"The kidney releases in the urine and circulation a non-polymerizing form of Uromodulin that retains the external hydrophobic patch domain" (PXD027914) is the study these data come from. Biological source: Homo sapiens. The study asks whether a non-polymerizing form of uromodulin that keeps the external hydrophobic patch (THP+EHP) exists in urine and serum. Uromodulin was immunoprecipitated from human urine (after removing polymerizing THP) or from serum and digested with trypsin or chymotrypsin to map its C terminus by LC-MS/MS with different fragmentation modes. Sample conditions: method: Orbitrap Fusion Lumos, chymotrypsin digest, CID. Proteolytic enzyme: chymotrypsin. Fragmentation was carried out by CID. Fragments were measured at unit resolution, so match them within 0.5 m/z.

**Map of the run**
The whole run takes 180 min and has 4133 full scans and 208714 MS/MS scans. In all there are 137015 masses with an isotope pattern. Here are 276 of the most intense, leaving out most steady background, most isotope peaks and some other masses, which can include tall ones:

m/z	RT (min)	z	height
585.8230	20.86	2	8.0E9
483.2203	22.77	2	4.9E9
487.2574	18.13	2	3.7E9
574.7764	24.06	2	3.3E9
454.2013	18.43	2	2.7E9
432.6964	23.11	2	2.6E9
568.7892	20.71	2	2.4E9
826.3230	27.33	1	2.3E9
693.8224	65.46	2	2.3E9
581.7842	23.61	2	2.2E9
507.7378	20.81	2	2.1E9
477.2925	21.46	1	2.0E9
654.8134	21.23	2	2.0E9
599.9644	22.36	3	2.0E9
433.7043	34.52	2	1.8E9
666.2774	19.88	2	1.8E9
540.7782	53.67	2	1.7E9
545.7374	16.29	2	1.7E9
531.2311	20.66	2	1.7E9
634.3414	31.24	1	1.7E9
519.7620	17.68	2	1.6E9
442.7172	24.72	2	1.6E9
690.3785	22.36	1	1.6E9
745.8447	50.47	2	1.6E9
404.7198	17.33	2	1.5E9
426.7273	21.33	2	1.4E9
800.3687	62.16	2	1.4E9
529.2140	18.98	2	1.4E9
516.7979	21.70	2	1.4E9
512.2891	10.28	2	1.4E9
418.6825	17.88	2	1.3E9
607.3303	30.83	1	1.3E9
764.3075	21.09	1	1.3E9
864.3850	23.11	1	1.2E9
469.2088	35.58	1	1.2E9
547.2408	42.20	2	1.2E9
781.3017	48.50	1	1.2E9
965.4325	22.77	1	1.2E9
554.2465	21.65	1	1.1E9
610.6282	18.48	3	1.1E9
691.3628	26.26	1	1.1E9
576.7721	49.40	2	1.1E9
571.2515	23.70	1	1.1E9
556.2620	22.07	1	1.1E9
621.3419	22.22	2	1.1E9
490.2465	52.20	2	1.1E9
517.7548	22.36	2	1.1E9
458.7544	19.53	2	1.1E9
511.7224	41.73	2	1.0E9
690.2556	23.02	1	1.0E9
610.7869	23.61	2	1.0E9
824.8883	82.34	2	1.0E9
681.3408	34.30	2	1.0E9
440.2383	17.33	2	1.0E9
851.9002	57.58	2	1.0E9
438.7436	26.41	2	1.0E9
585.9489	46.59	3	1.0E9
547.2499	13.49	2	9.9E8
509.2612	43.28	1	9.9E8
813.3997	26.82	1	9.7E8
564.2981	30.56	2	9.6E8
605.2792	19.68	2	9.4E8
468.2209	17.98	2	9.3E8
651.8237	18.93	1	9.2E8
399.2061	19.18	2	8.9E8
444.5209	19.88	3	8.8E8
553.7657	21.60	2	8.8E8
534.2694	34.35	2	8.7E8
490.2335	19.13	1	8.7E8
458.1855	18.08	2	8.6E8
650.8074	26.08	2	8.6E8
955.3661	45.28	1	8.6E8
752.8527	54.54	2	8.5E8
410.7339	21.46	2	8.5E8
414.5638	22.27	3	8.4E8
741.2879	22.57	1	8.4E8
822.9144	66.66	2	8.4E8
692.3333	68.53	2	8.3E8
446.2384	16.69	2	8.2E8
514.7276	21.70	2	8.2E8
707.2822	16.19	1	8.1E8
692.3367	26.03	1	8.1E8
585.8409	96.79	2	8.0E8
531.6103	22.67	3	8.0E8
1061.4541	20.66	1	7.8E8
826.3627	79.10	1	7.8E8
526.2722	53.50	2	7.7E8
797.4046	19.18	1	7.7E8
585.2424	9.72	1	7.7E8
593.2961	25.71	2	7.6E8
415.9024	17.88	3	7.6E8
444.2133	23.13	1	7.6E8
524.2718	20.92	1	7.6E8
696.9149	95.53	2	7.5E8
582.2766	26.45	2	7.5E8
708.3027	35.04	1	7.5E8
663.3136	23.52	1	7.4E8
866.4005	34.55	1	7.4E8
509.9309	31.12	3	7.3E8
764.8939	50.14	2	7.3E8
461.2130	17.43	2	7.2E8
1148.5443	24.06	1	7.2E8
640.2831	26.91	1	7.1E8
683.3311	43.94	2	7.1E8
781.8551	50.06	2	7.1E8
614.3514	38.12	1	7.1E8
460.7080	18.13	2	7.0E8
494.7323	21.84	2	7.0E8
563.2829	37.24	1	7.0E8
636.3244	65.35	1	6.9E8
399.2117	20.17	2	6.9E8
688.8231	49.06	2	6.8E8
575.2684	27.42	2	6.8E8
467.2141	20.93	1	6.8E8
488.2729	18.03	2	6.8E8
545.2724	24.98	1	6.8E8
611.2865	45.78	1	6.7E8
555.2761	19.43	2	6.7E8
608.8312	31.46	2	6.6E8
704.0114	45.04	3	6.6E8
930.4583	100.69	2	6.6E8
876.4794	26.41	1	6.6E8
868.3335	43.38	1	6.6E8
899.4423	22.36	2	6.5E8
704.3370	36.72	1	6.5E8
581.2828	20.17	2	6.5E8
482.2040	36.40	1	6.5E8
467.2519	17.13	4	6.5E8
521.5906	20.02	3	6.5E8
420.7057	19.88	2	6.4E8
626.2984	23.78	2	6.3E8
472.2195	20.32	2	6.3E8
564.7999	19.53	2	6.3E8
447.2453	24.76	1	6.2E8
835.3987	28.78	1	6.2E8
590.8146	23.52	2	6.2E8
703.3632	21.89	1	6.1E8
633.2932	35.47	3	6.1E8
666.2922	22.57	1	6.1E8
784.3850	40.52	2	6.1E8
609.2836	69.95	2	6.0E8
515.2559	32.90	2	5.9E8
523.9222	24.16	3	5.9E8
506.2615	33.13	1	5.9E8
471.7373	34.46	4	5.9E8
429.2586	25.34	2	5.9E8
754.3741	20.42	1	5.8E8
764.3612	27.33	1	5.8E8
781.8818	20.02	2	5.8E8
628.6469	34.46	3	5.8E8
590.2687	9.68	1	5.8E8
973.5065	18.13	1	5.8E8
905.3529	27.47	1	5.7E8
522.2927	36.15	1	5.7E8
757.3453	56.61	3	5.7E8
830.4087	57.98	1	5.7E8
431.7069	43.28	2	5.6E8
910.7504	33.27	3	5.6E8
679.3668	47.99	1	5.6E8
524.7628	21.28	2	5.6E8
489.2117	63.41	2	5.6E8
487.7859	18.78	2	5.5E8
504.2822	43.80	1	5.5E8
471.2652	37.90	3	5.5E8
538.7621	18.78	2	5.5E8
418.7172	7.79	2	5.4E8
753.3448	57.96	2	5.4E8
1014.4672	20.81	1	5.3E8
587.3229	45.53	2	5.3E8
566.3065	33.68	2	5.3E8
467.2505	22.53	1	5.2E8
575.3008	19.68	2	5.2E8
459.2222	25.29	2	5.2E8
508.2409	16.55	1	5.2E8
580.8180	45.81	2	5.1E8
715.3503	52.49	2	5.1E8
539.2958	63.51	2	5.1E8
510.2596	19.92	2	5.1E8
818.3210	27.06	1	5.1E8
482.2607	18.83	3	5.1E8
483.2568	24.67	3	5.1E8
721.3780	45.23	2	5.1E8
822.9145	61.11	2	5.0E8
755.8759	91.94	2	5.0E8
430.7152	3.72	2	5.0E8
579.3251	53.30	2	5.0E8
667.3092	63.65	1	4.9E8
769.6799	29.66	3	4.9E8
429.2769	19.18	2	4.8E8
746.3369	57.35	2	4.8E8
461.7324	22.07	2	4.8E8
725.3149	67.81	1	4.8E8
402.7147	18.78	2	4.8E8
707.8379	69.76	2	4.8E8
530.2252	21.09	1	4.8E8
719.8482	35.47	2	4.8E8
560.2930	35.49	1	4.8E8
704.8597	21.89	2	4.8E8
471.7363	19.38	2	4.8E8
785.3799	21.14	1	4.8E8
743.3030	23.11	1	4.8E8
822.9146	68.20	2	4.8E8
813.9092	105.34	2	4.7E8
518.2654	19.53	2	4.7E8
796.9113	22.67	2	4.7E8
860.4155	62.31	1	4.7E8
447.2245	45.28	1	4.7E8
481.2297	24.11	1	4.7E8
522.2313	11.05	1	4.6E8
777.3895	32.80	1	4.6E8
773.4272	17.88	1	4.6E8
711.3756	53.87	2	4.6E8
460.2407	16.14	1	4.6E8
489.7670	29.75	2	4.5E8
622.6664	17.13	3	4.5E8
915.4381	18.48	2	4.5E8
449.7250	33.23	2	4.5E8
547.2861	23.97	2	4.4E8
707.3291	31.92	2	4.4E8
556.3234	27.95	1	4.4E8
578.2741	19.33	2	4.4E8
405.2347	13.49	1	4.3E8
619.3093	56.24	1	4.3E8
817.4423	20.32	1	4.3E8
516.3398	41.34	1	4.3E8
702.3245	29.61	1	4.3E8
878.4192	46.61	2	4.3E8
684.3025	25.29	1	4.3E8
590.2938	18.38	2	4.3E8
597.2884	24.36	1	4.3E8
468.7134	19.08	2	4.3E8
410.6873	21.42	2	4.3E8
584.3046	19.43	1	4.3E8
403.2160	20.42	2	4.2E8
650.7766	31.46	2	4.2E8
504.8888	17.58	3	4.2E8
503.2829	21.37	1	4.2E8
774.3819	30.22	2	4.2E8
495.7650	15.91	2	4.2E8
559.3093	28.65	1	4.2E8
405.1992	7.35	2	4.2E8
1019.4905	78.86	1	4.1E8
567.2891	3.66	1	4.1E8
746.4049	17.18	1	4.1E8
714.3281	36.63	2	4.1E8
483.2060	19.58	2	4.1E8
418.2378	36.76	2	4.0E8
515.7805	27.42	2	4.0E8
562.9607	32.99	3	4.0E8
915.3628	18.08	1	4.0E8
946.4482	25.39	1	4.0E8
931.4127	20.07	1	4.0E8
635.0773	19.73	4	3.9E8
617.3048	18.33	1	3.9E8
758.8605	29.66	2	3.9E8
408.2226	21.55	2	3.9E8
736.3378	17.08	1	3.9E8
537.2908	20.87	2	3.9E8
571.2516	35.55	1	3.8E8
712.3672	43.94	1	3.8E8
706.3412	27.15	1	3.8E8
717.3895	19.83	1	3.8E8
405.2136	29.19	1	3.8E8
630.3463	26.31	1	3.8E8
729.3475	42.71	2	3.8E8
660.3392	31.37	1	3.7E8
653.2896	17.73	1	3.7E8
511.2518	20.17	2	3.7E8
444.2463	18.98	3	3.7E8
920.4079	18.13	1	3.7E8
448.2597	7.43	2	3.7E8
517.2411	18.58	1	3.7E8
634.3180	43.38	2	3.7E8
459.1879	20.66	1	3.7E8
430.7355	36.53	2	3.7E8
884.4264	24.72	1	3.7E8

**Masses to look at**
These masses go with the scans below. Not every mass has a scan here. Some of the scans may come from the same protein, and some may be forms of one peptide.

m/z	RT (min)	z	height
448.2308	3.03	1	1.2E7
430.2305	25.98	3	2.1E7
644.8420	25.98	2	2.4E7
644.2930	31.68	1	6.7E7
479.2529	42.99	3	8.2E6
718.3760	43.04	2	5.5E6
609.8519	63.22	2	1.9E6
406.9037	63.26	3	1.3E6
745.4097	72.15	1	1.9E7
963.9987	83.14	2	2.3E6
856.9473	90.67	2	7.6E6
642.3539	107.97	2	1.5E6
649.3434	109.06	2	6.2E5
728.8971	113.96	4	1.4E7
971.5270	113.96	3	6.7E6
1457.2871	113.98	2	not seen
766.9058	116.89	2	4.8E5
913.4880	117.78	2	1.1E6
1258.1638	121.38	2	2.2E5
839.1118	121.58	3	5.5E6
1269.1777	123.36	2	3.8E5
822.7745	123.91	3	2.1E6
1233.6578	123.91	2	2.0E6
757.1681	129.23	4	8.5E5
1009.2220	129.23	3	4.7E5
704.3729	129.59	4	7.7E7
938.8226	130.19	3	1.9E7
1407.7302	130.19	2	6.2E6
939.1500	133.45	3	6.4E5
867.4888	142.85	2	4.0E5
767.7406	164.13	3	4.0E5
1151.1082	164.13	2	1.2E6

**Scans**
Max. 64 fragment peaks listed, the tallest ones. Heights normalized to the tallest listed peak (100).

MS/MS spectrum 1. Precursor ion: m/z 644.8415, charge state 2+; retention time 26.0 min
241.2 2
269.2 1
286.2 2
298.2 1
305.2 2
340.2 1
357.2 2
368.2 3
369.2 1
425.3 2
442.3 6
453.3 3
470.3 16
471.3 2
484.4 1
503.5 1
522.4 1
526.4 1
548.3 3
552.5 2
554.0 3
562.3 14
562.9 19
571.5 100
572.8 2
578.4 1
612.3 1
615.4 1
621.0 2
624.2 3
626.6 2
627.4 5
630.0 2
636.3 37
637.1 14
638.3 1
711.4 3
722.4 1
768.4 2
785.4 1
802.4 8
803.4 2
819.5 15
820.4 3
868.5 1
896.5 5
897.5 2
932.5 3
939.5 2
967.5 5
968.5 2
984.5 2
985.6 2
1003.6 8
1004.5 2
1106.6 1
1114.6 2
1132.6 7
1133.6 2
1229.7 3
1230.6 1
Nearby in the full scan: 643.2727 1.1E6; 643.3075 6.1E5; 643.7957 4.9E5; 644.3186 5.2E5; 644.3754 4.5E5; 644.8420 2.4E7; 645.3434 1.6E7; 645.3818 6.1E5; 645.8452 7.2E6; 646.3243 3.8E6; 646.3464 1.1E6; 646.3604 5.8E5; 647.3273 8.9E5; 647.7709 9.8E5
Possible identities:
- REALPGSGQARF (confident)
Assignments: 819.5 y8; 932.5 y9; 1003.6 y10; 1132.6 y11; 357.2 b3; 470.3 b4; 624.2 b6; 711.4 b7; 768.4 b8; 896.5 b9; 967.5 b10; 562.3 b11(2+); 802.4 y8-NH3; 453.3 b4-NH3; 442.3 a4; 939.5 a10; 636.3 parent-H2O(2+); 471.3 b4 isotope; 803.4 y8-NH3 isotope; 820.4 y8 isotope; 897.5 b9 isotope; 968.5 b10 isotope; 1004.5 y10 isotope; 1133.6 y11 isotope

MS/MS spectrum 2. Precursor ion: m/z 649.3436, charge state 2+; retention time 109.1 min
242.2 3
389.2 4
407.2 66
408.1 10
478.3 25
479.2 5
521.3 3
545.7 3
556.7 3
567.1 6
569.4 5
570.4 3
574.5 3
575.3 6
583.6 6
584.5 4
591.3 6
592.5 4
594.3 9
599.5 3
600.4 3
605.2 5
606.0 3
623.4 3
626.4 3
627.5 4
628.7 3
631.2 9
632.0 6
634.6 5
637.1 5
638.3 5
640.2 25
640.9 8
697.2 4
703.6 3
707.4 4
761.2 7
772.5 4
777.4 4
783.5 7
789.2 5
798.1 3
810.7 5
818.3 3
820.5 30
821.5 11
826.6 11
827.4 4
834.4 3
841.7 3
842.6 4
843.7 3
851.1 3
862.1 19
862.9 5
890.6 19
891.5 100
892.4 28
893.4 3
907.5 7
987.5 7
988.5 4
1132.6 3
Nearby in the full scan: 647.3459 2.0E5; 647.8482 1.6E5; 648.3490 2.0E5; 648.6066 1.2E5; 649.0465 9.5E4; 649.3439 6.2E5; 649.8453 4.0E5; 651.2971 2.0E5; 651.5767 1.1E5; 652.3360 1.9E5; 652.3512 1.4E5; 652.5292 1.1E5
Possible identities:
- AAPAPIGELAPGSF (confident)
Assignments: 407.2 y4; 478.3 y5; 591.3 y6; 777.4 y8; 890.6 y9; 987.5 y10; 521.3 b6; 707.4 b8; 820.5 b9; 891.5 b10; 1132.6 b13; 389.2 y4-H2O; 640.2 parent-H2O(2+); 408.1 y4 isotope; 479.2 y5 isotope; 821.5 b9 isotope; 892.4 b10 isotope

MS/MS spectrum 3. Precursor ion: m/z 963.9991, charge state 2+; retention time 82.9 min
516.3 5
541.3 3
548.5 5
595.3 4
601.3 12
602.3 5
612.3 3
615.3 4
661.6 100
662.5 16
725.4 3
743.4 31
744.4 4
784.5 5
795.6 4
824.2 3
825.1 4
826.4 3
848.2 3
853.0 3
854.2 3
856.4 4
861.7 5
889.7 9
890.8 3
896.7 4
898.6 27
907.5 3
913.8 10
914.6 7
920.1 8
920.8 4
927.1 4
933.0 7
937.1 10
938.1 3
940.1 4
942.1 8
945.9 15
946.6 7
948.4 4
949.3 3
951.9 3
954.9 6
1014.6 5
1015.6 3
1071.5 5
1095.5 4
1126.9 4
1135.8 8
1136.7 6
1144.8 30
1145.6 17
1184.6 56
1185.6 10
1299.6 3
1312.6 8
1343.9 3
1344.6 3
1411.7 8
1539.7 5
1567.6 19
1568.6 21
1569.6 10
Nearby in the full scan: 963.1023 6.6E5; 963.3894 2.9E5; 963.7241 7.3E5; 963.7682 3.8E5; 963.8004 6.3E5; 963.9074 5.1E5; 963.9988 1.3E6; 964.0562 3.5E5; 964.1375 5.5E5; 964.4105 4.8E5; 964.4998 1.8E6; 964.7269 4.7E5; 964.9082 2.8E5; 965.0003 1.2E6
Possible identities:
- [Acetyl]-AASVEQREGTIQVQGQAL (confident)
Assignments: 516.3 y5; 615.3 y6; 743.4 y7; 856.4 y8; 1014.6 y10; 1299.6 y12; 907.5 y17(2+); 784.5 b7; 1071.5 b10; 1184.6 b11; 1312.6 b12; 1411.7 b13; 725.4 y7-H2O; 898.6 b17(2+) or y17-H2O(2+); 744.4 y7 isotope; 1015.6 y10 isotope; 1185.6 b11 isotope

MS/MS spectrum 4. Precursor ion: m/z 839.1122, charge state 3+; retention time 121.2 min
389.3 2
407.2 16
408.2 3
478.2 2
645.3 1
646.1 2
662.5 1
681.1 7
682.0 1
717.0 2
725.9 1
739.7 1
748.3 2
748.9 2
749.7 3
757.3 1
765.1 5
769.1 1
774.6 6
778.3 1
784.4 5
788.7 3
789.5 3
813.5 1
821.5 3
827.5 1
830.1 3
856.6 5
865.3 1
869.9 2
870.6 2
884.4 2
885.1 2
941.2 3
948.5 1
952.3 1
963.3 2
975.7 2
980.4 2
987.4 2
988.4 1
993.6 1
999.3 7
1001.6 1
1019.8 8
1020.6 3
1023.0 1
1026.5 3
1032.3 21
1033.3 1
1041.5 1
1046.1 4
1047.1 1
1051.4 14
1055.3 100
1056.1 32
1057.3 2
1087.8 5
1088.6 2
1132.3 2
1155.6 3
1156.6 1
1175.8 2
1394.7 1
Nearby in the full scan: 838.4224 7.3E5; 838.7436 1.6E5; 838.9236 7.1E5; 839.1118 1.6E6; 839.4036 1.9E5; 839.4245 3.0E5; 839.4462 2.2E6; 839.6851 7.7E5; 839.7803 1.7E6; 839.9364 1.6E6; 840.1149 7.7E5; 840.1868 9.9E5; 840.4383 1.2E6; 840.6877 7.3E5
Possible identities:
- IDLPGLGHSKEAAAPAPIGELAPGSF (fairly confident)
Assignments: 407.2 y4; 987.4 y10; 1155.6 y12; 1087.8 y23(2+); 681.1 b14(2+); 765.1 b16(2+); 963.3 b20(2+); 1019.8 b21(2+); 1055.3 b22(2+); 1046.1 b22-H2O(2+); 408.2 y4 isotope; 988.4 y10 isotope; 1156.6 y12 isotope

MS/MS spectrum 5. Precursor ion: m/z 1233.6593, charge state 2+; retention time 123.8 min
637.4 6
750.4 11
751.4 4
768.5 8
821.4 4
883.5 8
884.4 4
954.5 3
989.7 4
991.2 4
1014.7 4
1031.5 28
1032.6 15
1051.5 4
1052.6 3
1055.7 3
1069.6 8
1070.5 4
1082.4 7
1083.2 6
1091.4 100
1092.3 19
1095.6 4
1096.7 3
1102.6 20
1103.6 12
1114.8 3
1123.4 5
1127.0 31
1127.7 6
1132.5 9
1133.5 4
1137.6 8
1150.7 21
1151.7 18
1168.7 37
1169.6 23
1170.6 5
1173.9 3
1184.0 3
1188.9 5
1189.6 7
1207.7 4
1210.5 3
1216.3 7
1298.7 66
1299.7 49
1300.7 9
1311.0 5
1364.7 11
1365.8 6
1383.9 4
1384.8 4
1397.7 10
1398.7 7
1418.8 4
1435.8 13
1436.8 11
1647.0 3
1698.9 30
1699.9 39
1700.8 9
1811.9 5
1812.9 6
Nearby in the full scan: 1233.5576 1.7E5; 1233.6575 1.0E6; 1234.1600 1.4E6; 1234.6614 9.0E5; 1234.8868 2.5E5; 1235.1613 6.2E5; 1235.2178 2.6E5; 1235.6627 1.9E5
Possible identities:
- LTAPGSQLPGFVPVAPIC[Carbamidomethyl]TDKINA (fairly confident)
Assignments: 821.4 y7; 1031.5 y9; 1102.6 y10; 1298.7 y12; 1397.7 y13; 1698.9 y16; 1811.9 y17; 1091.4 y21(2+); 1127.0 y22(2+); 768.5 b8; 1069.6 b11; 1168.7 b12; 1364.7 b14; 1435.8 b15; 637.4 b7-H2O; 750.4 b8-H2O; 1051.5 b11-H2O; 1150.7 b12-H2O; 1418.8 b15-NH3; 1032.6 y9 isotope; 1070.5 b11 isotope; 1103.6 y10 isotope; 1169.6 b12 isotope; 1299.7 y12 isotope; 1365.8 b14 isotope; 1398.7 y13 isotope; 1436.8 b15 isotope; 1699.9 y16 isotope; 1812.9 y17 isotope

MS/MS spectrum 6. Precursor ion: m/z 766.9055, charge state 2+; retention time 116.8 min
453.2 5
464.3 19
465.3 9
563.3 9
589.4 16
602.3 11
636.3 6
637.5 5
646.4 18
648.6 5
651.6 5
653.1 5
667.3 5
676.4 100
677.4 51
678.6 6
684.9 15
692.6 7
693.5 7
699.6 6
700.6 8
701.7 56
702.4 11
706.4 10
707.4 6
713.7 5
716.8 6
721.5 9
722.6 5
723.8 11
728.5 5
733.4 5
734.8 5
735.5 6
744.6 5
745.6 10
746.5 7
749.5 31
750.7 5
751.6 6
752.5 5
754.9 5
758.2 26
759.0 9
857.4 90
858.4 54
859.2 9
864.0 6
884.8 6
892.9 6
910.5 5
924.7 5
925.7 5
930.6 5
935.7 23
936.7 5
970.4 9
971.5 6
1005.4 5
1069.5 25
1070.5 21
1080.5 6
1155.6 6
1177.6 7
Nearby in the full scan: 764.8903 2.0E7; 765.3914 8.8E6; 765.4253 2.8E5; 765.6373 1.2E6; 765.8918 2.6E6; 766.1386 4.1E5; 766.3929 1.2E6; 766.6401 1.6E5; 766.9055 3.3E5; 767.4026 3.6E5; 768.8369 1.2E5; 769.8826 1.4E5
Possible identities:
- LGPPVVISPSLSGM[Oxidation]Y (tentative)
Assignments: 857.4 y8; 970.4 y9; 1069.5 y10; 464.3 b5; 563.3 b6; 676.4 b7; 735.5 a8; 758.2 parent-H2O(2+); 677.4 b7 isotope; 858.4 y8 isotope; 971.5 y9 isotope; 1070.5 y10 isotope

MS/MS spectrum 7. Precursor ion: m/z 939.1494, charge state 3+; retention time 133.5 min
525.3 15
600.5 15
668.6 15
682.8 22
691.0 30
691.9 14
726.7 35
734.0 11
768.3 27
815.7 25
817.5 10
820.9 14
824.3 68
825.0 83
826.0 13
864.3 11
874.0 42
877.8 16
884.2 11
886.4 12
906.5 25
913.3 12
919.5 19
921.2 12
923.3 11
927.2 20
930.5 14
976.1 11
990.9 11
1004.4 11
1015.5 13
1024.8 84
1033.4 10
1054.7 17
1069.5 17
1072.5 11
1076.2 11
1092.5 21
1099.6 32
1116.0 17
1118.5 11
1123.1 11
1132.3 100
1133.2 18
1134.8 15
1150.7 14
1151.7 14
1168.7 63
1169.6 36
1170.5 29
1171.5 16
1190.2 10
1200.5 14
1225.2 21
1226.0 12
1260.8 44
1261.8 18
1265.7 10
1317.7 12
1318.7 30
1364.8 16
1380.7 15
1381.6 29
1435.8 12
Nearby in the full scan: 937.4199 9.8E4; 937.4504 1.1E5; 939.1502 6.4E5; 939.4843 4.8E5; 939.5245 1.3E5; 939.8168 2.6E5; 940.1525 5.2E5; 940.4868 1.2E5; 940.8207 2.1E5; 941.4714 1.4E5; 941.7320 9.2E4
Against scan 5, this peptide measures about 349.12 Da heavier. Recurring here: scan 5's b8, b11, b12, b14 and b15. Moved by the same mass: scan 5's y9 to 1380.7 (y12 here).
Possible identities:
- LTAPGSQLPGFVPVAPIC[Carbamidomethyl]TDKIN[Deamidated]AANY (leaning)
Assignments: 1380.7 y12; 691.0 y12(2+); 726.7 y13(2+); 824.3 y15(2+); 874.0 y16(2+); 976.1 y18(2+); 1024.8 y19(2+); 768.3 b8; 1069.5 b11; 1168.7 b12; 1364.8 b14; 682.8 b14(2+); 1435.8 b15; 1132.3 b22(2+); 1225.2 b24(2+); 1260.8 b25(2+); 1317.7 b26(2+); 1265.7 b13 or y24(2+); 1169.6 b12 isotope

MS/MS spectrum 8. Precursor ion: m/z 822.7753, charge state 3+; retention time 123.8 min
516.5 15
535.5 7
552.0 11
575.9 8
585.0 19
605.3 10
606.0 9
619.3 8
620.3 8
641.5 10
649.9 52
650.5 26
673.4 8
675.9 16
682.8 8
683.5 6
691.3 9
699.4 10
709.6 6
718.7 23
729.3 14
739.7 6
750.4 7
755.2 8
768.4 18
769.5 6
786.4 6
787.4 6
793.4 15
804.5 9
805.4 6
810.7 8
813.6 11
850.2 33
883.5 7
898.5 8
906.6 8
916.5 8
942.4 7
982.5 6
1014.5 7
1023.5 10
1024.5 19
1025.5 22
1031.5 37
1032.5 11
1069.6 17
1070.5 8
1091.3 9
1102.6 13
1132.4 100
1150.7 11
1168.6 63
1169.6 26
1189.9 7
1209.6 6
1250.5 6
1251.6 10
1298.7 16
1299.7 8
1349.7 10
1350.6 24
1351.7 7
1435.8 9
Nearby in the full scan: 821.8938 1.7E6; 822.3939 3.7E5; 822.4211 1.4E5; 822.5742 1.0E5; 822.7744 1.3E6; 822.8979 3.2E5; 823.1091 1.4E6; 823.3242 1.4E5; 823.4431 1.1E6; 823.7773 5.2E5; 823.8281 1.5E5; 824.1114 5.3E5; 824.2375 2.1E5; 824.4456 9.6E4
Same neutral mass as scan 5, at another charge and at about the same time. The peaks in common include scan 5's b8, b11, b12, b15, y9, y10, y12 and y21(2+).
Possible identities:
- LTAPGSQLPGFVPVAPIC[Carbamidomethyl]TDKINA (fairly confident)
Assignments: 1031.5 y9; 516.5 y9(2+); 1102.6 y10; 552.0 y10(2+); 1298.7 y12; 649.9 y12(2+); 699.4 y13(2+); 850.2 y16(2+); 906.6 y17(2+); 1091.3 y21(2+); 768.4 b8; 1069.6 b11; 1168.6 b12; 585.0 b12(2+); 682.8 b14(2+); 1435.8 b15; 718.7 b15(2+); 1132.4 b22(2+); 916.5 y8-H2O; 750.4 b8-H2O; 1150.7 b12-H2O; 575.9 b12-H2O(2+); 709.6 b15-H2O(2+); 769.5 b8 isotope; 1032.5 y9 isotope; 1070.5 b11 isotope; 1169.6 b12 isotope; 1299.7 y12 isotope

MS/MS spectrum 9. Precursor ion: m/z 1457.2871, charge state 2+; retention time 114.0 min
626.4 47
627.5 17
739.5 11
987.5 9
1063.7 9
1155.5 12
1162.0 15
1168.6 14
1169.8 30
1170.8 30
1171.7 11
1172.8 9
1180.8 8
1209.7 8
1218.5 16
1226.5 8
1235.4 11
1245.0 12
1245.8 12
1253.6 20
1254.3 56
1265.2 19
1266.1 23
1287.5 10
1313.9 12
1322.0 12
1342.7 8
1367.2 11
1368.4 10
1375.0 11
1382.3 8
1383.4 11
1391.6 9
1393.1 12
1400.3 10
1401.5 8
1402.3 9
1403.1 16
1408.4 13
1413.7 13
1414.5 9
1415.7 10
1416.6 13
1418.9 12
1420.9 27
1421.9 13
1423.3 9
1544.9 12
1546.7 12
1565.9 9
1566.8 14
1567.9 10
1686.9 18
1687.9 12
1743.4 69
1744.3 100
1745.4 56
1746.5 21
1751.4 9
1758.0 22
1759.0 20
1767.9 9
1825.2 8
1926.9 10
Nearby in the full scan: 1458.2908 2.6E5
Possible identities:
- RAVAIDLPGLGHSKEAAAPAPIGELAPGSF selected as M+1 (fairly confident)
Assignments: 987.5 y10; 1155.5 y12; 1226.5 y13; 626.4 b6; 739.5 b7; 1063.7 b11; 1287.5 b13; 1415.7 b14; 1544.9 b15; 1686.9 b17; 1758.0 b18; 627.5 b6 isotope; 1687.9 b17 isotope; 1759.0 b18 isotope

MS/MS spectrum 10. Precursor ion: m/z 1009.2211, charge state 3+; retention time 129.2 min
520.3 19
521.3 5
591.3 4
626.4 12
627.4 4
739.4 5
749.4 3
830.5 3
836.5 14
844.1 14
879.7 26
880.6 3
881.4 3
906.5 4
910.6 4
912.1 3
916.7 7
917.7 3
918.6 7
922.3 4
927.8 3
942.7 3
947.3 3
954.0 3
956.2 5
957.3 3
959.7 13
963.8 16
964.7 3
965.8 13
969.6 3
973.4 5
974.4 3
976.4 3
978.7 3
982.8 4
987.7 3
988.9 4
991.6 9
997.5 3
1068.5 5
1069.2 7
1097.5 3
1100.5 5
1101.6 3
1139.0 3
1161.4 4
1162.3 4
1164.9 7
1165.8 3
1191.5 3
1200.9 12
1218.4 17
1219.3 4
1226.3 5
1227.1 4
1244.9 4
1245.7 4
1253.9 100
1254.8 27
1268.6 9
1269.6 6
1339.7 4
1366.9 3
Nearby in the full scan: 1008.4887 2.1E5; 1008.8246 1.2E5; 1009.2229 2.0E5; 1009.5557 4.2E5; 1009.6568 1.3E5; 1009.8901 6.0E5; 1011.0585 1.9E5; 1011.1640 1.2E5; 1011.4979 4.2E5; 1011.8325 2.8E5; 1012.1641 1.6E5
Possible identities:
- RAVAIDLPGLGHSKEAAAPAPIGELAPGSFL (fairly confident)
Assignments: 520.3 y5; 591.3 y6; 1100.5 y11; 1268.6 y13; 1339.7 y14; 1200.9 y25(2+); 626.4 b6; 739.4 b7; 836.5 b8; 844.1 b17(2+); 879.7 b18(2+); 963.8 b20(2+); 1218.4 b25(2+); 1253.9 b26(2+); 965.8 b30(3+); 521.3 y5 isotope; 627.4 b6 isotope; 1101.6 y11 isotope

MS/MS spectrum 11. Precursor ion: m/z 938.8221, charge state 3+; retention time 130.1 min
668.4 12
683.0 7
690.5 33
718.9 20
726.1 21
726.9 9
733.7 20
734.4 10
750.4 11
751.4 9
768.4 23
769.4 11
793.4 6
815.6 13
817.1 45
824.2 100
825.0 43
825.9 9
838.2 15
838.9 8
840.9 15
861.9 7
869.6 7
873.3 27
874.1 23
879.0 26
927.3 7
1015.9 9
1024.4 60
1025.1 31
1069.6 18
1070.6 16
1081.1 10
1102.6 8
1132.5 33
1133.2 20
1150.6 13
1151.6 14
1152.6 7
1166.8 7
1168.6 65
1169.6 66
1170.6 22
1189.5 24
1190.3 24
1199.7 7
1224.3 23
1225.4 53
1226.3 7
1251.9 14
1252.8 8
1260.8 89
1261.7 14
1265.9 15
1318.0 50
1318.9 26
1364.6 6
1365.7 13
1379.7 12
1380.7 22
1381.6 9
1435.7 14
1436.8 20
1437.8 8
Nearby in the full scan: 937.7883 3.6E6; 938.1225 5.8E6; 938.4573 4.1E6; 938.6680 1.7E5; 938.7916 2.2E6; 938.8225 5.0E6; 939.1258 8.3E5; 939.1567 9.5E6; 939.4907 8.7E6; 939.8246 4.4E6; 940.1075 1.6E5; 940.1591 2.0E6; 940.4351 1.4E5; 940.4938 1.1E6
Relative to scan 8, the neutral mass is about 348.14 Da heavier. Shared peaks include that scan's b8, b11, b12, b14(2+), b15, b15(2+) and b22(2+). Moved by the same mass, divided by the ion's charge: scan 8's y9 to 1379.7 (y12 here), y9(2+) to 690.5 (y12(2+) here), y10(2+) to 726.1 (y13(2+) here), y12(2+) to 824.2 (y15(2+) here), y13(2+) to 873.3 (y16(2+) here).
Possible identities:
- LTAPGSQLPGFVPVAPIC[Carbamidomethyl]TDKINAANY (fairly confident)
Assignments: 793.4 y7; 1169.6 y10; 1379.7 y12; 690.5 y12(2+); 726.1 y13(2+); 824.2 y15(2+); 873.3 y16(2+); 1024.4 y19(2+); 768.4 b8; 1069.6 b11; 1168.6 b12; 1364.6 b14; 683.0 b14(2+); 1435.7 b15; 718.9 b15(2+); 1132.5 b22(2+); 1189.5 b23(2+); 750.4 b8-H2O; 1150.6 b12-H2O; 1151.6 b12-NH3 or y10-H2O; 769.4 b8 isotope; 1070.6 b11 isotope; 1170.6 y10 isotope

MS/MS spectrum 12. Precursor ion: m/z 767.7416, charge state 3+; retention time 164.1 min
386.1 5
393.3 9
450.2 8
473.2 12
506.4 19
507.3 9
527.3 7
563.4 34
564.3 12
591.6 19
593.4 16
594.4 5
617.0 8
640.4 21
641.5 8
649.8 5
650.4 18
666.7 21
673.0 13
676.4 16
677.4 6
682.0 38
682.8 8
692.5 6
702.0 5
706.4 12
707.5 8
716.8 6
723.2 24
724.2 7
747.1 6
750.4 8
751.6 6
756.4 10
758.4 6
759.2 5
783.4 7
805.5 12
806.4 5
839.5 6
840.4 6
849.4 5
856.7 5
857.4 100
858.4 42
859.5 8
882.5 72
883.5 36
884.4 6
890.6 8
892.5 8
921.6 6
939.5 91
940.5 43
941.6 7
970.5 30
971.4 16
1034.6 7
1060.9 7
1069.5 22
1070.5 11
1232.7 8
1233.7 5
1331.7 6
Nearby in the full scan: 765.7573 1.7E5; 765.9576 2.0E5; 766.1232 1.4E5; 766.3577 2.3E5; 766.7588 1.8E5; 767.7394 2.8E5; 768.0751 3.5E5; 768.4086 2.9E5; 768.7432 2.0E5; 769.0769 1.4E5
Possible identities:
- AAVVDALELGPPVVISPSLSGM[Oxidation]Y (fairly confident)
Assignments: 386.1 y3; 473.2 y4; 857.4 y8; 970.5 y9; 1069.5 y10; 527.3 b6; 640.4 b7; 882.5 b9; 939.5 b10; 1232.7 b13; 617.0 b13(2+); 1331.7 b14; 666.7 b14(2+); 723.2 b15(2+); 921.6 b10-H2O; 849.4 b18-H2O(2+); 641.5 b7 isotope; 858.4 y8 isotope; 883.5 b9 isotope; 940.5 b10 isotope; 971.4 y9 isotope; 1070.5 y10 isotope; 1233.7 b13 isotope

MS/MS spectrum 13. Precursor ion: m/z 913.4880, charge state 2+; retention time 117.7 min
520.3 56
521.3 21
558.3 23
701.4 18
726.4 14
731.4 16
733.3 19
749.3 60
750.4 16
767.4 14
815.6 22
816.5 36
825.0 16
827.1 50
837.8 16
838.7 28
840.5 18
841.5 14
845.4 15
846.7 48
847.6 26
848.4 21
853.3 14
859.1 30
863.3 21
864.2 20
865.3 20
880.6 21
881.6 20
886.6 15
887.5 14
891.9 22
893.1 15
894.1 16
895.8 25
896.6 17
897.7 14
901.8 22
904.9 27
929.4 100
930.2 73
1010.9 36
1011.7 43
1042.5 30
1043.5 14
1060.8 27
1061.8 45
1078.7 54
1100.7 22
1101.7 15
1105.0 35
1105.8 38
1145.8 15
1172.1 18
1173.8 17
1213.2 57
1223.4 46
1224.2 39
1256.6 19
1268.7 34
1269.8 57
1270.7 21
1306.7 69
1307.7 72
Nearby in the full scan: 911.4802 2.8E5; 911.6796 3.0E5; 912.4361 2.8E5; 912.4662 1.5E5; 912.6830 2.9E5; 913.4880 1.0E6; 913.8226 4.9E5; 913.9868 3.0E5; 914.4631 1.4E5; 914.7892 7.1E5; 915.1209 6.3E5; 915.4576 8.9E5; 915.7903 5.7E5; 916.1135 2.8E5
Against scan 10, the neutral mass is about 1199.68 Da lighter. Shared peaks include that scan's y5, y11 and y13.
Possible identities:
- SKEAAAPAPIGELAPGSFL (tentative)
Assignments: 520.3 y5; 1100.7 y11; 1268.7 y13; 558.3 b6; 726.4 b8; 1306.7 b14; 521.3 y5 isotope; 1101.7 y11 isotope

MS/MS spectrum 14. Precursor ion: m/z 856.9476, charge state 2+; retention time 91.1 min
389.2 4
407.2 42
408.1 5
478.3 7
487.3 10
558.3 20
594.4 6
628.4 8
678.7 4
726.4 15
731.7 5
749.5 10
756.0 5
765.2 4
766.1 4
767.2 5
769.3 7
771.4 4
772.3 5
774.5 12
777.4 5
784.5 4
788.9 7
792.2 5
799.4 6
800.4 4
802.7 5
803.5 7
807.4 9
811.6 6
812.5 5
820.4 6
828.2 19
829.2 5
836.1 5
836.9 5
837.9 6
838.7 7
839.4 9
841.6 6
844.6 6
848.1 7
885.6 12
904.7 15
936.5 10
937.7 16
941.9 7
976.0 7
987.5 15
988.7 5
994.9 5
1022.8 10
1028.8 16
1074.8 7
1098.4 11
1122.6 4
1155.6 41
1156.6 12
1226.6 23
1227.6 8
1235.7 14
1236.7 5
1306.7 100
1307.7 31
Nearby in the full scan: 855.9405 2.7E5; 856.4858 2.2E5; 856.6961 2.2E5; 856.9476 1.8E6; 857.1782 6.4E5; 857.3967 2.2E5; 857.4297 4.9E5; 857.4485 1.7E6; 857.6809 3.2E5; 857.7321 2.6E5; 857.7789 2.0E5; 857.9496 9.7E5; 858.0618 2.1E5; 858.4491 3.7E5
Compared with scan 2, this peptide measures about 415.21 Da heavier. The peaks in common include that scan's y4, y5, y8 and y10. Shifted by that mass: scan 2's b6 to 936.5 (b10 here), b8 to 1122.6 (b12 here), b9 to 1235.7 (b13 here), b10 to 1306.7 (b14 here).
Possible identities:
- SKEAAAPAPIGELAPGSF (fairly confident)
Assignments: 407.2 y4; 478.3 y5; 777.4 y8; 987.5 y10; 1155.6 y12; 1226.6 y13; 487.3 b5; 558.3 b6; 726.4 b8; 936.5 b10; 1122.6 b12; 1235.7 b13; 1306.7 b14; 774.5 b17(2+); 389.2 y4-H2O; 848.1 parent-H2O(2+); 408.1 y4 isotope; 988.7 y10 isotope; 1156.6 y12 isotope; 1227.6 y13 isotope; 1236.7 b13 isotope; 1307.7 b14 isotope

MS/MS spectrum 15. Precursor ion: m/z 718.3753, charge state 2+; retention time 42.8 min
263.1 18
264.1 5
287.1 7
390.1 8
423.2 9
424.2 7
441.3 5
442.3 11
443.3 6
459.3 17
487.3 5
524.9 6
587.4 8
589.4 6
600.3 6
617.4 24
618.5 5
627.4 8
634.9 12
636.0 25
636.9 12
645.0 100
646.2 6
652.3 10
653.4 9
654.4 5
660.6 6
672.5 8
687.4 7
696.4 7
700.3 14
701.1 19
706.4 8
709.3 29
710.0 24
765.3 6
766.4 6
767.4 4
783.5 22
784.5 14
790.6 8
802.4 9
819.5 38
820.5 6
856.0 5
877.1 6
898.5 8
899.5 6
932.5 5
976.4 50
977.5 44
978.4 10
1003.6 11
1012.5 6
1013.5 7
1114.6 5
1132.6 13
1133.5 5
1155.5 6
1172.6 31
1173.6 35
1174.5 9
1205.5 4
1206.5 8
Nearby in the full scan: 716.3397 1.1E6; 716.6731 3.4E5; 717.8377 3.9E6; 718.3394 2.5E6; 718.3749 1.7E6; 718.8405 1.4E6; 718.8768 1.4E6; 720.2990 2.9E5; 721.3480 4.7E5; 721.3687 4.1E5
Compared with scan 1, this peptide measures about 147.07 Da heavier. Recurring here: that scan's y8, y9, y10 and y11. Shifted by that mass: scan 1's b4 to 617.4 (b5 here).
Possible identities:
- FREALPGSGQARF (confident)
Assignments: 819.5 y8; 932.5 y9; 1003.6 y10; 1132.6 y11; 645.0 y12(2+); 617.4 b5; 802.4 y8-NH3; 287.1 b2-NH3; 487.3 b4-NH3; 600.3 b5-NH3; 696.4 b6-H2O; 898.5 b9-NH3; 589.4 a5; 636.0 b12(2+) or y12-H2O(2+); 709.3 parent-H2O(2+); 618.5 b5 isotope; 820.5 y8 isotope; 899.5 b9-NH3 isotope; 1133.5 y11 isotope

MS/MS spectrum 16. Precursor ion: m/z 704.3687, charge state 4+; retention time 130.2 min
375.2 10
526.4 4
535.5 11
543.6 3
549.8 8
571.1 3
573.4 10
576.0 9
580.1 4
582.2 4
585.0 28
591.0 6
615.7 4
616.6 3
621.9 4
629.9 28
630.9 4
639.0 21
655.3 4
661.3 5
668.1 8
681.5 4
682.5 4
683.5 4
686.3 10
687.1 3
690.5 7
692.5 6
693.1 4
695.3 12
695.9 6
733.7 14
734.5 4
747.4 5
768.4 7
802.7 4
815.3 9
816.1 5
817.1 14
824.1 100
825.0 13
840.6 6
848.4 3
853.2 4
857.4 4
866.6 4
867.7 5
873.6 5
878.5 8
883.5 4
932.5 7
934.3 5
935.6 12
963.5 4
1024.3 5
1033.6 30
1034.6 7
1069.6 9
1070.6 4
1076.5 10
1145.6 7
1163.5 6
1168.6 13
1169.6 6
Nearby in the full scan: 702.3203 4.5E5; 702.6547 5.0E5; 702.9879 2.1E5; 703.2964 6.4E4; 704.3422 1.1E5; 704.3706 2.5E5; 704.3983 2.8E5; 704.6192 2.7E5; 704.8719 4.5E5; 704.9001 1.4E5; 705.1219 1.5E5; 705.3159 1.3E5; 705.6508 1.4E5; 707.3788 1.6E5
Same neutral mass as scan 11, at another charge and at about the same time. The peaks in common include scan 11's b8, b11, b12, y15(2+) and y16(2+).
Possible identities:
- LTAPGSQLPGFVPVAPIC[Carbamidomethyl]TDKINAANY (tentative)
Assignments: 824.1 y15(2+); 873.6 y16(2+); 655.3 b7; 768.4 b8; 1069.6 b11; 535.5 b11(2+); 1168.6 b12; 848.4 b9-NH3; 1070.6 b11 isotope

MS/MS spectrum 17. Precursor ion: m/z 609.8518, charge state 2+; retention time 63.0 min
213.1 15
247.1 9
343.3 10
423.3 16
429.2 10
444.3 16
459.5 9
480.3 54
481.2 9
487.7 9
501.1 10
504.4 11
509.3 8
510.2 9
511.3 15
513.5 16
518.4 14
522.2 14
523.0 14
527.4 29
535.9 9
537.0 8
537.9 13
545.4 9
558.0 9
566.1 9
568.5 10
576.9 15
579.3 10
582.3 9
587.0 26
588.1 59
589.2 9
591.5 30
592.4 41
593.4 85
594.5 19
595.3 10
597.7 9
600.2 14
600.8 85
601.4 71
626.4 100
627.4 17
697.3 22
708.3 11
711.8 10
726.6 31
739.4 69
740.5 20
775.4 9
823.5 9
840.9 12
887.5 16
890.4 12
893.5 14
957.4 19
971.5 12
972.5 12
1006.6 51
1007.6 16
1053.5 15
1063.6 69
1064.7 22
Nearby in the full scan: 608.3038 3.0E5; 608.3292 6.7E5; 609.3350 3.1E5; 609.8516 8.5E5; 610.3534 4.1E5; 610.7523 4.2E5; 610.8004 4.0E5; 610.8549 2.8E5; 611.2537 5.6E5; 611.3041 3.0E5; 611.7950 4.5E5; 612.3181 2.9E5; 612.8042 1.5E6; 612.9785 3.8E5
Possible identities:
- RAVAIDLPGLGH (confident)
Assignments: 213.1 y2; 480.3 y5; 593.4 y6; 708.3 y7; 511.3 b5; 626.4 b6; 739.4 b7; 893.5 b9; 1006.6 b10; 1063.6 b11; 600.8 parent-H2O(2+); 481.2 y5 isotope; 594.5 y6 isotope; 627.4 b6 isotope; 740.5 b7 isotope; 1007.6 b10 isotope; 1064.7 b11 isotope

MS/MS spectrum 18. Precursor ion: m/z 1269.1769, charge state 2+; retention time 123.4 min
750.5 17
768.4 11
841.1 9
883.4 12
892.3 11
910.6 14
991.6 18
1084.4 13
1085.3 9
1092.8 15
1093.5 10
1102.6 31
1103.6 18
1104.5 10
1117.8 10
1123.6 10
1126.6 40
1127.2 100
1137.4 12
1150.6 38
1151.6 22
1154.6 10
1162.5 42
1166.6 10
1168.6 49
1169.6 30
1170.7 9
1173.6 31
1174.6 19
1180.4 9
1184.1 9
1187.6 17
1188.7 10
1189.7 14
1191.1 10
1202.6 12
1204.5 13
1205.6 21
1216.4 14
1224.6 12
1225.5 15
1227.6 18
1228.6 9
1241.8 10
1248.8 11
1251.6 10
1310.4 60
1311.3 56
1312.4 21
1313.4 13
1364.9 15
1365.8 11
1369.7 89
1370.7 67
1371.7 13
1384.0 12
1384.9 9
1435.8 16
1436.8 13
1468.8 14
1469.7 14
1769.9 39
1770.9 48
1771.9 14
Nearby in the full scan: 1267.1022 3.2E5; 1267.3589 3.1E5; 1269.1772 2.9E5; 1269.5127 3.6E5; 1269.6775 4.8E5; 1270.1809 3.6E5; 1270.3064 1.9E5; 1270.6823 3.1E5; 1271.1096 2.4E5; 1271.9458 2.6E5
Against scan 8, this peptide measures about 71.04 Da heavier. Recurring here: scan 8's b8, b12 and b15. Moved by the same mass, divided by the ion's charge: scan 8's y9 to 1102.6 (y10 here), y10 to 1173.6 (y11 here), y12 to 1369.7 (y13 here), y21(2+) to 1126.6 (y22(2+) here).
Possible identities:
- LTAPGSQLPGFVPVAPIC[Carbamidomethyl]TDKINAA (fairly confident)
Assignments: 892.3 y8; 1102.6 y10; 1173.6 y11; 1369.7 y13; 1468.8 y14; 1769.9 y17; 1126.6 y22(2+); 1162.5 y23(2+); 768.4 b8; 1168.6 b12; 1364.9 b14; 1435.8 b15; 750.5 b8-H2O; 1150.6 b12-H2O; 1103.6 y10 isotope; 1169.6 b12 isotope; 1174.6 y11 isotope; 1365.8 b14 isotope; 1370.7 y13 isotope; 1436.8 b15 isotope; 1469.7 y14 isotope; 1770.9 y17 isotope

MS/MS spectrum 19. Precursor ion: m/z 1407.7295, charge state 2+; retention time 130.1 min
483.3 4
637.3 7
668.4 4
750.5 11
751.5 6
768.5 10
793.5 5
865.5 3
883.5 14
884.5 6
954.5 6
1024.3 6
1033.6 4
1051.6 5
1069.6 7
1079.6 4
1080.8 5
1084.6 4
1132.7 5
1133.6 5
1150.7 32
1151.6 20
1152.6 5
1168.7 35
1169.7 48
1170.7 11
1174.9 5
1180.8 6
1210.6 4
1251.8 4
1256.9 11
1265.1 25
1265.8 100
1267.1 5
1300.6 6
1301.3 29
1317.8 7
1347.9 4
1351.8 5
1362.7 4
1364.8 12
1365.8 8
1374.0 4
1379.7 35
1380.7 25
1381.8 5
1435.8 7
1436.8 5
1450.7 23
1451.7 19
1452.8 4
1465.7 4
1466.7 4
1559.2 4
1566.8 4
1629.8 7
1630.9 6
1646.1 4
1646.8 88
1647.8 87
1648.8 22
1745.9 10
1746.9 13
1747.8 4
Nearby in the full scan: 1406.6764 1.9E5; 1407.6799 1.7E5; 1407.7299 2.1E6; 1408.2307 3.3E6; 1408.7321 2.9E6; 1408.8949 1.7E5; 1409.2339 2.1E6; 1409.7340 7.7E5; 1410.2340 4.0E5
The same neutral mass as scan 11, at another charge and at about the same time. The peaks in common include scan 11's b8, b11, b12, b14, b15, y7, y10 and y12.
Possible identities:
- LTAPGSQLPGFVPVAPIC[Carbamidomethyl]TDKINAANY (fairly confident)
Assignments: 793.5 y7; 1169.7 y10; 1379.7 y12; 1450.7 y13; 1646.8 y15; 1745.9 y16; 1080.8 y20(2+); 1265.1 y24(2+); 768.5 b8; 865.5 b9; 1069.6 b11; 1168.7 b12; 1265.8 b13; 1364.8 b14; 1435.8 b15; 1646.1 b17; 1362.7 y12-NH3; 1629.8 y15-NH3; 637.3 b7-H2O; 750.5 b8-H2O; 1051.6 b11-H2O; 1150.7 b12-H2O; 1347.9 b14-NH3; 1170.7 y10 isotope; 1365.8 b14 isotope; 1380.7 y12 isotope; 1436.8 b15 isotope; 1451.7 y13 isotope; 1630.9 y15-NH3 isotope; 1647.8 y15 isotope; 1746.9 y16 isotope

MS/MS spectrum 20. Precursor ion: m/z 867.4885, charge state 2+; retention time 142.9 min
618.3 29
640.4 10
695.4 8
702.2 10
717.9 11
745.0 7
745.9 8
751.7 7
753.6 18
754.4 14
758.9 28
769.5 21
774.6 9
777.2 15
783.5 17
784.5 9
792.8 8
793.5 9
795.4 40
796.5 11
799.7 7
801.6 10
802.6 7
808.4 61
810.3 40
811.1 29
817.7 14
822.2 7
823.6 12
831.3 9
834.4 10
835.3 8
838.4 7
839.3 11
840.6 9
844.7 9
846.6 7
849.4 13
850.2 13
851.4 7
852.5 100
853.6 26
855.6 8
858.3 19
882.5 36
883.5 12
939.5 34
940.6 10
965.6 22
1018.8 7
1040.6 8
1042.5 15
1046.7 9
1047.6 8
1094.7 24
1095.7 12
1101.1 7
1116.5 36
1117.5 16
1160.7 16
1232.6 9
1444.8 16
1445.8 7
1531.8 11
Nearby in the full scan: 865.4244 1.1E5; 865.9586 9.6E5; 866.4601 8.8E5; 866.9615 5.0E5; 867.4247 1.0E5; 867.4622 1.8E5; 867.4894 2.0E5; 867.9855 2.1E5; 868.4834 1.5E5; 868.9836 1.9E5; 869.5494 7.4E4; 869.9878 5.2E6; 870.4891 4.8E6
Against scan 12, the neutral mass is about 567.24 Da lighter. The peaks in common include scan 12's b7, b9, b10 and b13.
Possible identities:
- AAVVDALELGPPVVISPS (fairly confident)
Assignments: 795.4 y8; 852.5 y9; 965.6 y10; 1094.7 y11; 640.4 b7; 769.5 b8; 882.5 b9; 939.5 b10; 1232.6 b13; 1444.8 b15; 1531.8 b16; 796.5 y8 isotope; 853.6 y9 isotope; 883.5 b9 isotope; 940.6 b10 isotope; 1095.7 y11 isotope; 1445.8 b15 isotope

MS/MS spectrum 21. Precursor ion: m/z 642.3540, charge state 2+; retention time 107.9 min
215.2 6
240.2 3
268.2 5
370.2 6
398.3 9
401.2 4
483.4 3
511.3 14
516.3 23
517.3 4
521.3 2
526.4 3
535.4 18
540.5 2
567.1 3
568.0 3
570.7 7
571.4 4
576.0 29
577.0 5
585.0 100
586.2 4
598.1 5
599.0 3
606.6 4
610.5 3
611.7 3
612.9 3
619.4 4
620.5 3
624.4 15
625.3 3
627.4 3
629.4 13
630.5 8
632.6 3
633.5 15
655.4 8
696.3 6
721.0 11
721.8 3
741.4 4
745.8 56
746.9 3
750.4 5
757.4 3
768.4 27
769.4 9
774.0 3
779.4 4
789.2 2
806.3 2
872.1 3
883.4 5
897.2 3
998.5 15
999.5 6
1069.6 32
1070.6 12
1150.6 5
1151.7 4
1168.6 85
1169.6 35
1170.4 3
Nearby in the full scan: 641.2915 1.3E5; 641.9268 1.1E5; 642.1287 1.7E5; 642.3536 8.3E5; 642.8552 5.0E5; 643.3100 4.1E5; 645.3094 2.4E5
Against scan 5, the neutral mass is about 1182.61 Da lighter. Recurring here: that scan's b8 and b12. Moved by the same mass: that scan's y16 to 516.3 (y5 here), y17 to 629.4 (y6 here).
Possible identities:
- LTAPGSQLPGFVP (confident)
Assignments: 516.3 y5; 629.4 y6; 757.4 y7; 998.5 y10; 1069.6 y11; 655.4 b7; 768.4 b8; 1168.6 b12; 401.2 y4-H2O; 883.4 y9-H2O; 268.2 b3-H2O; 750.4 b8-H2O; 1150.6 b12-H2O; 633.5 parent-H2O(2+); 517.3 y5 isotope; 769.4 b8 isotope; 999.5 y10 isotope; 1070.6 y11 isotope; 1169.6 b12 isotope

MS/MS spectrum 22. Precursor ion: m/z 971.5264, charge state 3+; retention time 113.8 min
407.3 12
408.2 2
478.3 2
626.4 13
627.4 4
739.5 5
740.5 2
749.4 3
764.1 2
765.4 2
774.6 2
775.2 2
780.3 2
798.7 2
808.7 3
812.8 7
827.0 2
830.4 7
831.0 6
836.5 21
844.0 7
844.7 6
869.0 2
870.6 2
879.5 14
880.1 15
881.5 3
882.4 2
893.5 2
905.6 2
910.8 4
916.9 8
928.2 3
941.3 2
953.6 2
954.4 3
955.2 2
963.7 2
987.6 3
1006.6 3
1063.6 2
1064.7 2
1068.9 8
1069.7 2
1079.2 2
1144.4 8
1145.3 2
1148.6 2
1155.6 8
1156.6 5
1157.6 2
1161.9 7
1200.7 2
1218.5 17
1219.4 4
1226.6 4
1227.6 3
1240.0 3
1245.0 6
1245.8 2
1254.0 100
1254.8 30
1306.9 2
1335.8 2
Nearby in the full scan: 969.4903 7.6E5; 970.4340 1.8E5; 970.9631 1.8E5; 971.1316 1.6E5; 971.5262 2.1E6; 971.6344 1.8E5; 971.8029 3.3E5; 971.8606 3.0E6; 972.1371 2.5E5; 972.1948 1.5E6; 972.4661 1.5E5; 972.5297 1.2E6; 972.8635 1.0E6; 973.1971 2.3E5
Against scan 10, this peptide measures about 113.08 Da lighter. The peaks in common include that scan's b6, b7, b8, b17(2+), b18(2+), b25(2+) and b26(2+). Moved by the same mass: that scan's y5 to 407.3 (y4 here), y6 to 478.3 (y5 here), y11 to 987.6 (y10 here), y13 to 1155.6 (y12 here), y14 to 1226.6 (y13 here).
Possible identities:
- RAVAIDLPGLGHSKEAAAPAPIGELAPGSF (confident)
Assignments: 407.3 y4; 478.3 y5; 987.6 y10; 1155.6 y12; 1226.6 y13; 626.4 b6; 739.5 b7; 836.5 b8; 893.5 b9; 1006.6 b10; 1063.6 b11; 1200.7 b12; 844.0 b17(2+); 879.5 b18(2+); 928.2 b19(2+); 1068.9 b22(2+); 1218.5 b25(2+); 1254.0 b26(2+); 408.2 y4 isotope; 627.4 b6 isotope; 740.5 b7 isotope; 1156.6 y12 isotope; 1227.6 y13 isotope

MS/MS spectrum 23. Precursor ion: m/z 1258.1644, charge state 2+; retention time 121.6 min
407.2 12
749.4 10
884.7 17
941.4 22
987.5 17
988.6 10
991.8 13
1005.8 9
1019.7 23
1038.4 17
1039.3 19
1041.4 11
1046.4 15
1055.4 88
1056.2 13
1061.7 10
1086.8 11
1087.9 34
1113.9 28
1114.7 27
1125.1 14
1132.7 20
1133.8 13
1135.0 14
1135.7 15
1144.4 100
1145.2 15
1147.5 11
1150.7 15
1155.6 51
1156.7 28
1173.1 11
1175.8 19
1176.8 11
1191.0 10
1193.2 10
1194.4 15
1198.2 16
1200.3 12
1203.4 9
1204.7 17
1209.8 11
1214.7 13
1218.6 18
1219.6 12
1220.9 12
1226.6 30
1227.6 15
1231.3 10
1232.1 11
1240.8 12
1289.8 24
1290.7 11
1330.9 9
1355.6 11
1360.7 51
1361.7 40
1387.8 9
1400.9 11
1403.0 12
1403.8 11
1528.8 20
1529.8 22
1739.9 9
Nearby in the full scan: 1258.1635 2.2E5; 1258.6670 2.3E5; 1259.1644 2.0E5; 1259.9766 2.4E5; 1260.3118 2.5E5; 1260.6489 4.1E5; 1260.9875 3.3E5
Same neutral mass as scan 4, in a different charge state and at about the same time. Shared peaks include that scan's b21(2+), b22(2+), y4, y10, y12 and y23(2+).
Possible identities:
- IDLPGLGHSKEAAAPAPIGELAPGSF (fairly confident)
Assignments: 407.2 y4; 987.5 y10; 1155.6 y12; 1226.6 y13; 1039.3 y22(2+); 1087.9 y23(2+); 1144.4 y24(2+); 1147.5 b11; 1218.6 b12; 1289.8 b13; 1360.7 b14; 1528.8 b16; 1019.7 b21(2+); 1055.4 b22(2+); 1175.8 b25(2+); 988.6 y10 isotope; 1156.7 y12 isotope; 1219.6 b12 isotope; 1227.6 y13 isotope; 1290.7 b13 isotope; 1361.7 b14 isotope; 1529.8 b16 isotope

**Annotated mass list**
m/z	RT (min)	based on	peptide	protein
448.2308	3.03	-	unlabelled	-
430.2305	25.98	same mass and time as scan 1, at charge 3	REALPGSGQARF	ABHD14B
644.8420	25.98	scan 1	REALPGSGQARF	ABHD14B
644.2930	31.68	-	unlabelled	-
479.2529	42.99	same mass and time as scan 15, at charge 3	FREALPGSGQARF	ABHD14B
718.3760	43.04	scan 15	FREALPGSGQARF	ABHD14B
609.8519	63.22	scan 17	RAVAIDLPGLGH	ABHD14B
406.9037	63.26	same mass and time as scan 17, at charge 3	RAVAIDLPGLGH	ABHD14B
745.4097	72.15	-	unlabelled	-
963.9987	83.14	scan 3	[Acetyl]-AASVEQREGTIQVQGQAL	ABHD14B
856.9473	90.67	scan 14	SKEAAAPAPIGELAPGSF	ABHD14B
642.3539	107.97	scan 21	LTAPGSQLPGFVP	ABHD14B
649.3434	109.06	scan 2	AAPAPIGELAPGSF	ABHD14B
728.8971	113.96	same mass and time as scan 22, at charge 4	RAVAIDLPGLGHSKEAAAPAPIGELAPGSF	ABHD14B
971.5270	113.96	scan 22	RAVAIDLPGLGHSKEAAAPAPIGELAPGSF	ABHD14B
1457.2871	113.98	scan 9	RAVAIDLPGLGHSKEAAAPAPIGELAPGSF selected as M+1	ABHD14B
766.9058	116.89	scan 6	LGPPVVISPSLSGM[Oxidation]Y (only a guess)	ABHD14B, if the peptide is right
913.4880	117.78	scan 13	SKEAAAPAPIGELAPGSFL (uncertain)	ABHD14B, if the peptide is right
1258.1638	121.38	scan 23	IDLPGLGHSKEAAAPAPIGELAPGSF	ABHD14B
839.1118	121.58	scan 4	IDLPGLGHSKEAAAPAPIGELAPGSF	ABHD14B
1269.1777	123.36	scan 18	LTAPGSQLPGFVPVAPIC[Carbamidomethyl]TDKINAA	ABHD14B
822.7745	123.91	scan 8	LTAPGSQLPGFVPVAPIC[Carbamidomethyl]TDKINA	ABHD14B
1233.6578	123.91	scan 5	LTAPGSQLPGFVPVAPIC[Carbamidomethyl]TDKINA	ABHD14B
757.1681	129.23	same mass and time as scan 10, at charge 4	RAVAIDLPGLGHSKEAAAPAPIGELAPGSFL	ABHD14B
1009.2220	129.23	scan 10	RAVAIDLPGLGHSKEAAAPAPIGELAPGSFL	ABHD14B
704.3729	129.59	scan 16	LTAPGSQLPGFVPVAPIC[Carbamidomethyl]TDKINAANY (uncertain)	ABHD14B, if the peptide is right
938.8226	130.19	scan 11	LTAPGSQLPGFVPVAPIC[Carbamidomethyl]TDKINAANY	ABHD14B
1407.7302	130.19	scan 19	LTAPGSQLPGFVPVAPIC[Carbamidomethyl]TDKINAANY	ABHD14B
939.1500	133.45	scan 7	LTAPGSQLPGFVPVAPIC[Carbamidomethyl]TDKIN[Deamidated]AANY (uncertain)	ABHD14B, if the peptide is right
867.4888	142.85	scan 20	AAVVDALELGPPVVISPS	ABHD14B
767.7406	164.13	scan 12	AAVVDALELGPPVVISPSLSGM[Oxidation]Y	ABHD14B
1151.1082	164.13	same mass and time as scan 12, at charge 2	AAVVDALELGPPVVISPSLSGM[Oxidation]Y	ABHD14B

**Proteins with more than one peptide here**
- Scans 1, 2, 3, 4, 5, 8, 9, 10, 11, 12, 14, 15, 17, 18, 19, 20, 21, 22 and 23: 15 peptides of Putative protein-lysine deacylase ABHD14B (ABHD14B, Q96IU4). These scans cover residues 2-19, 21-33, 63-116 and 121-147 of its 210 residues. Scans 6, 7, 13 and 16 may belong here too.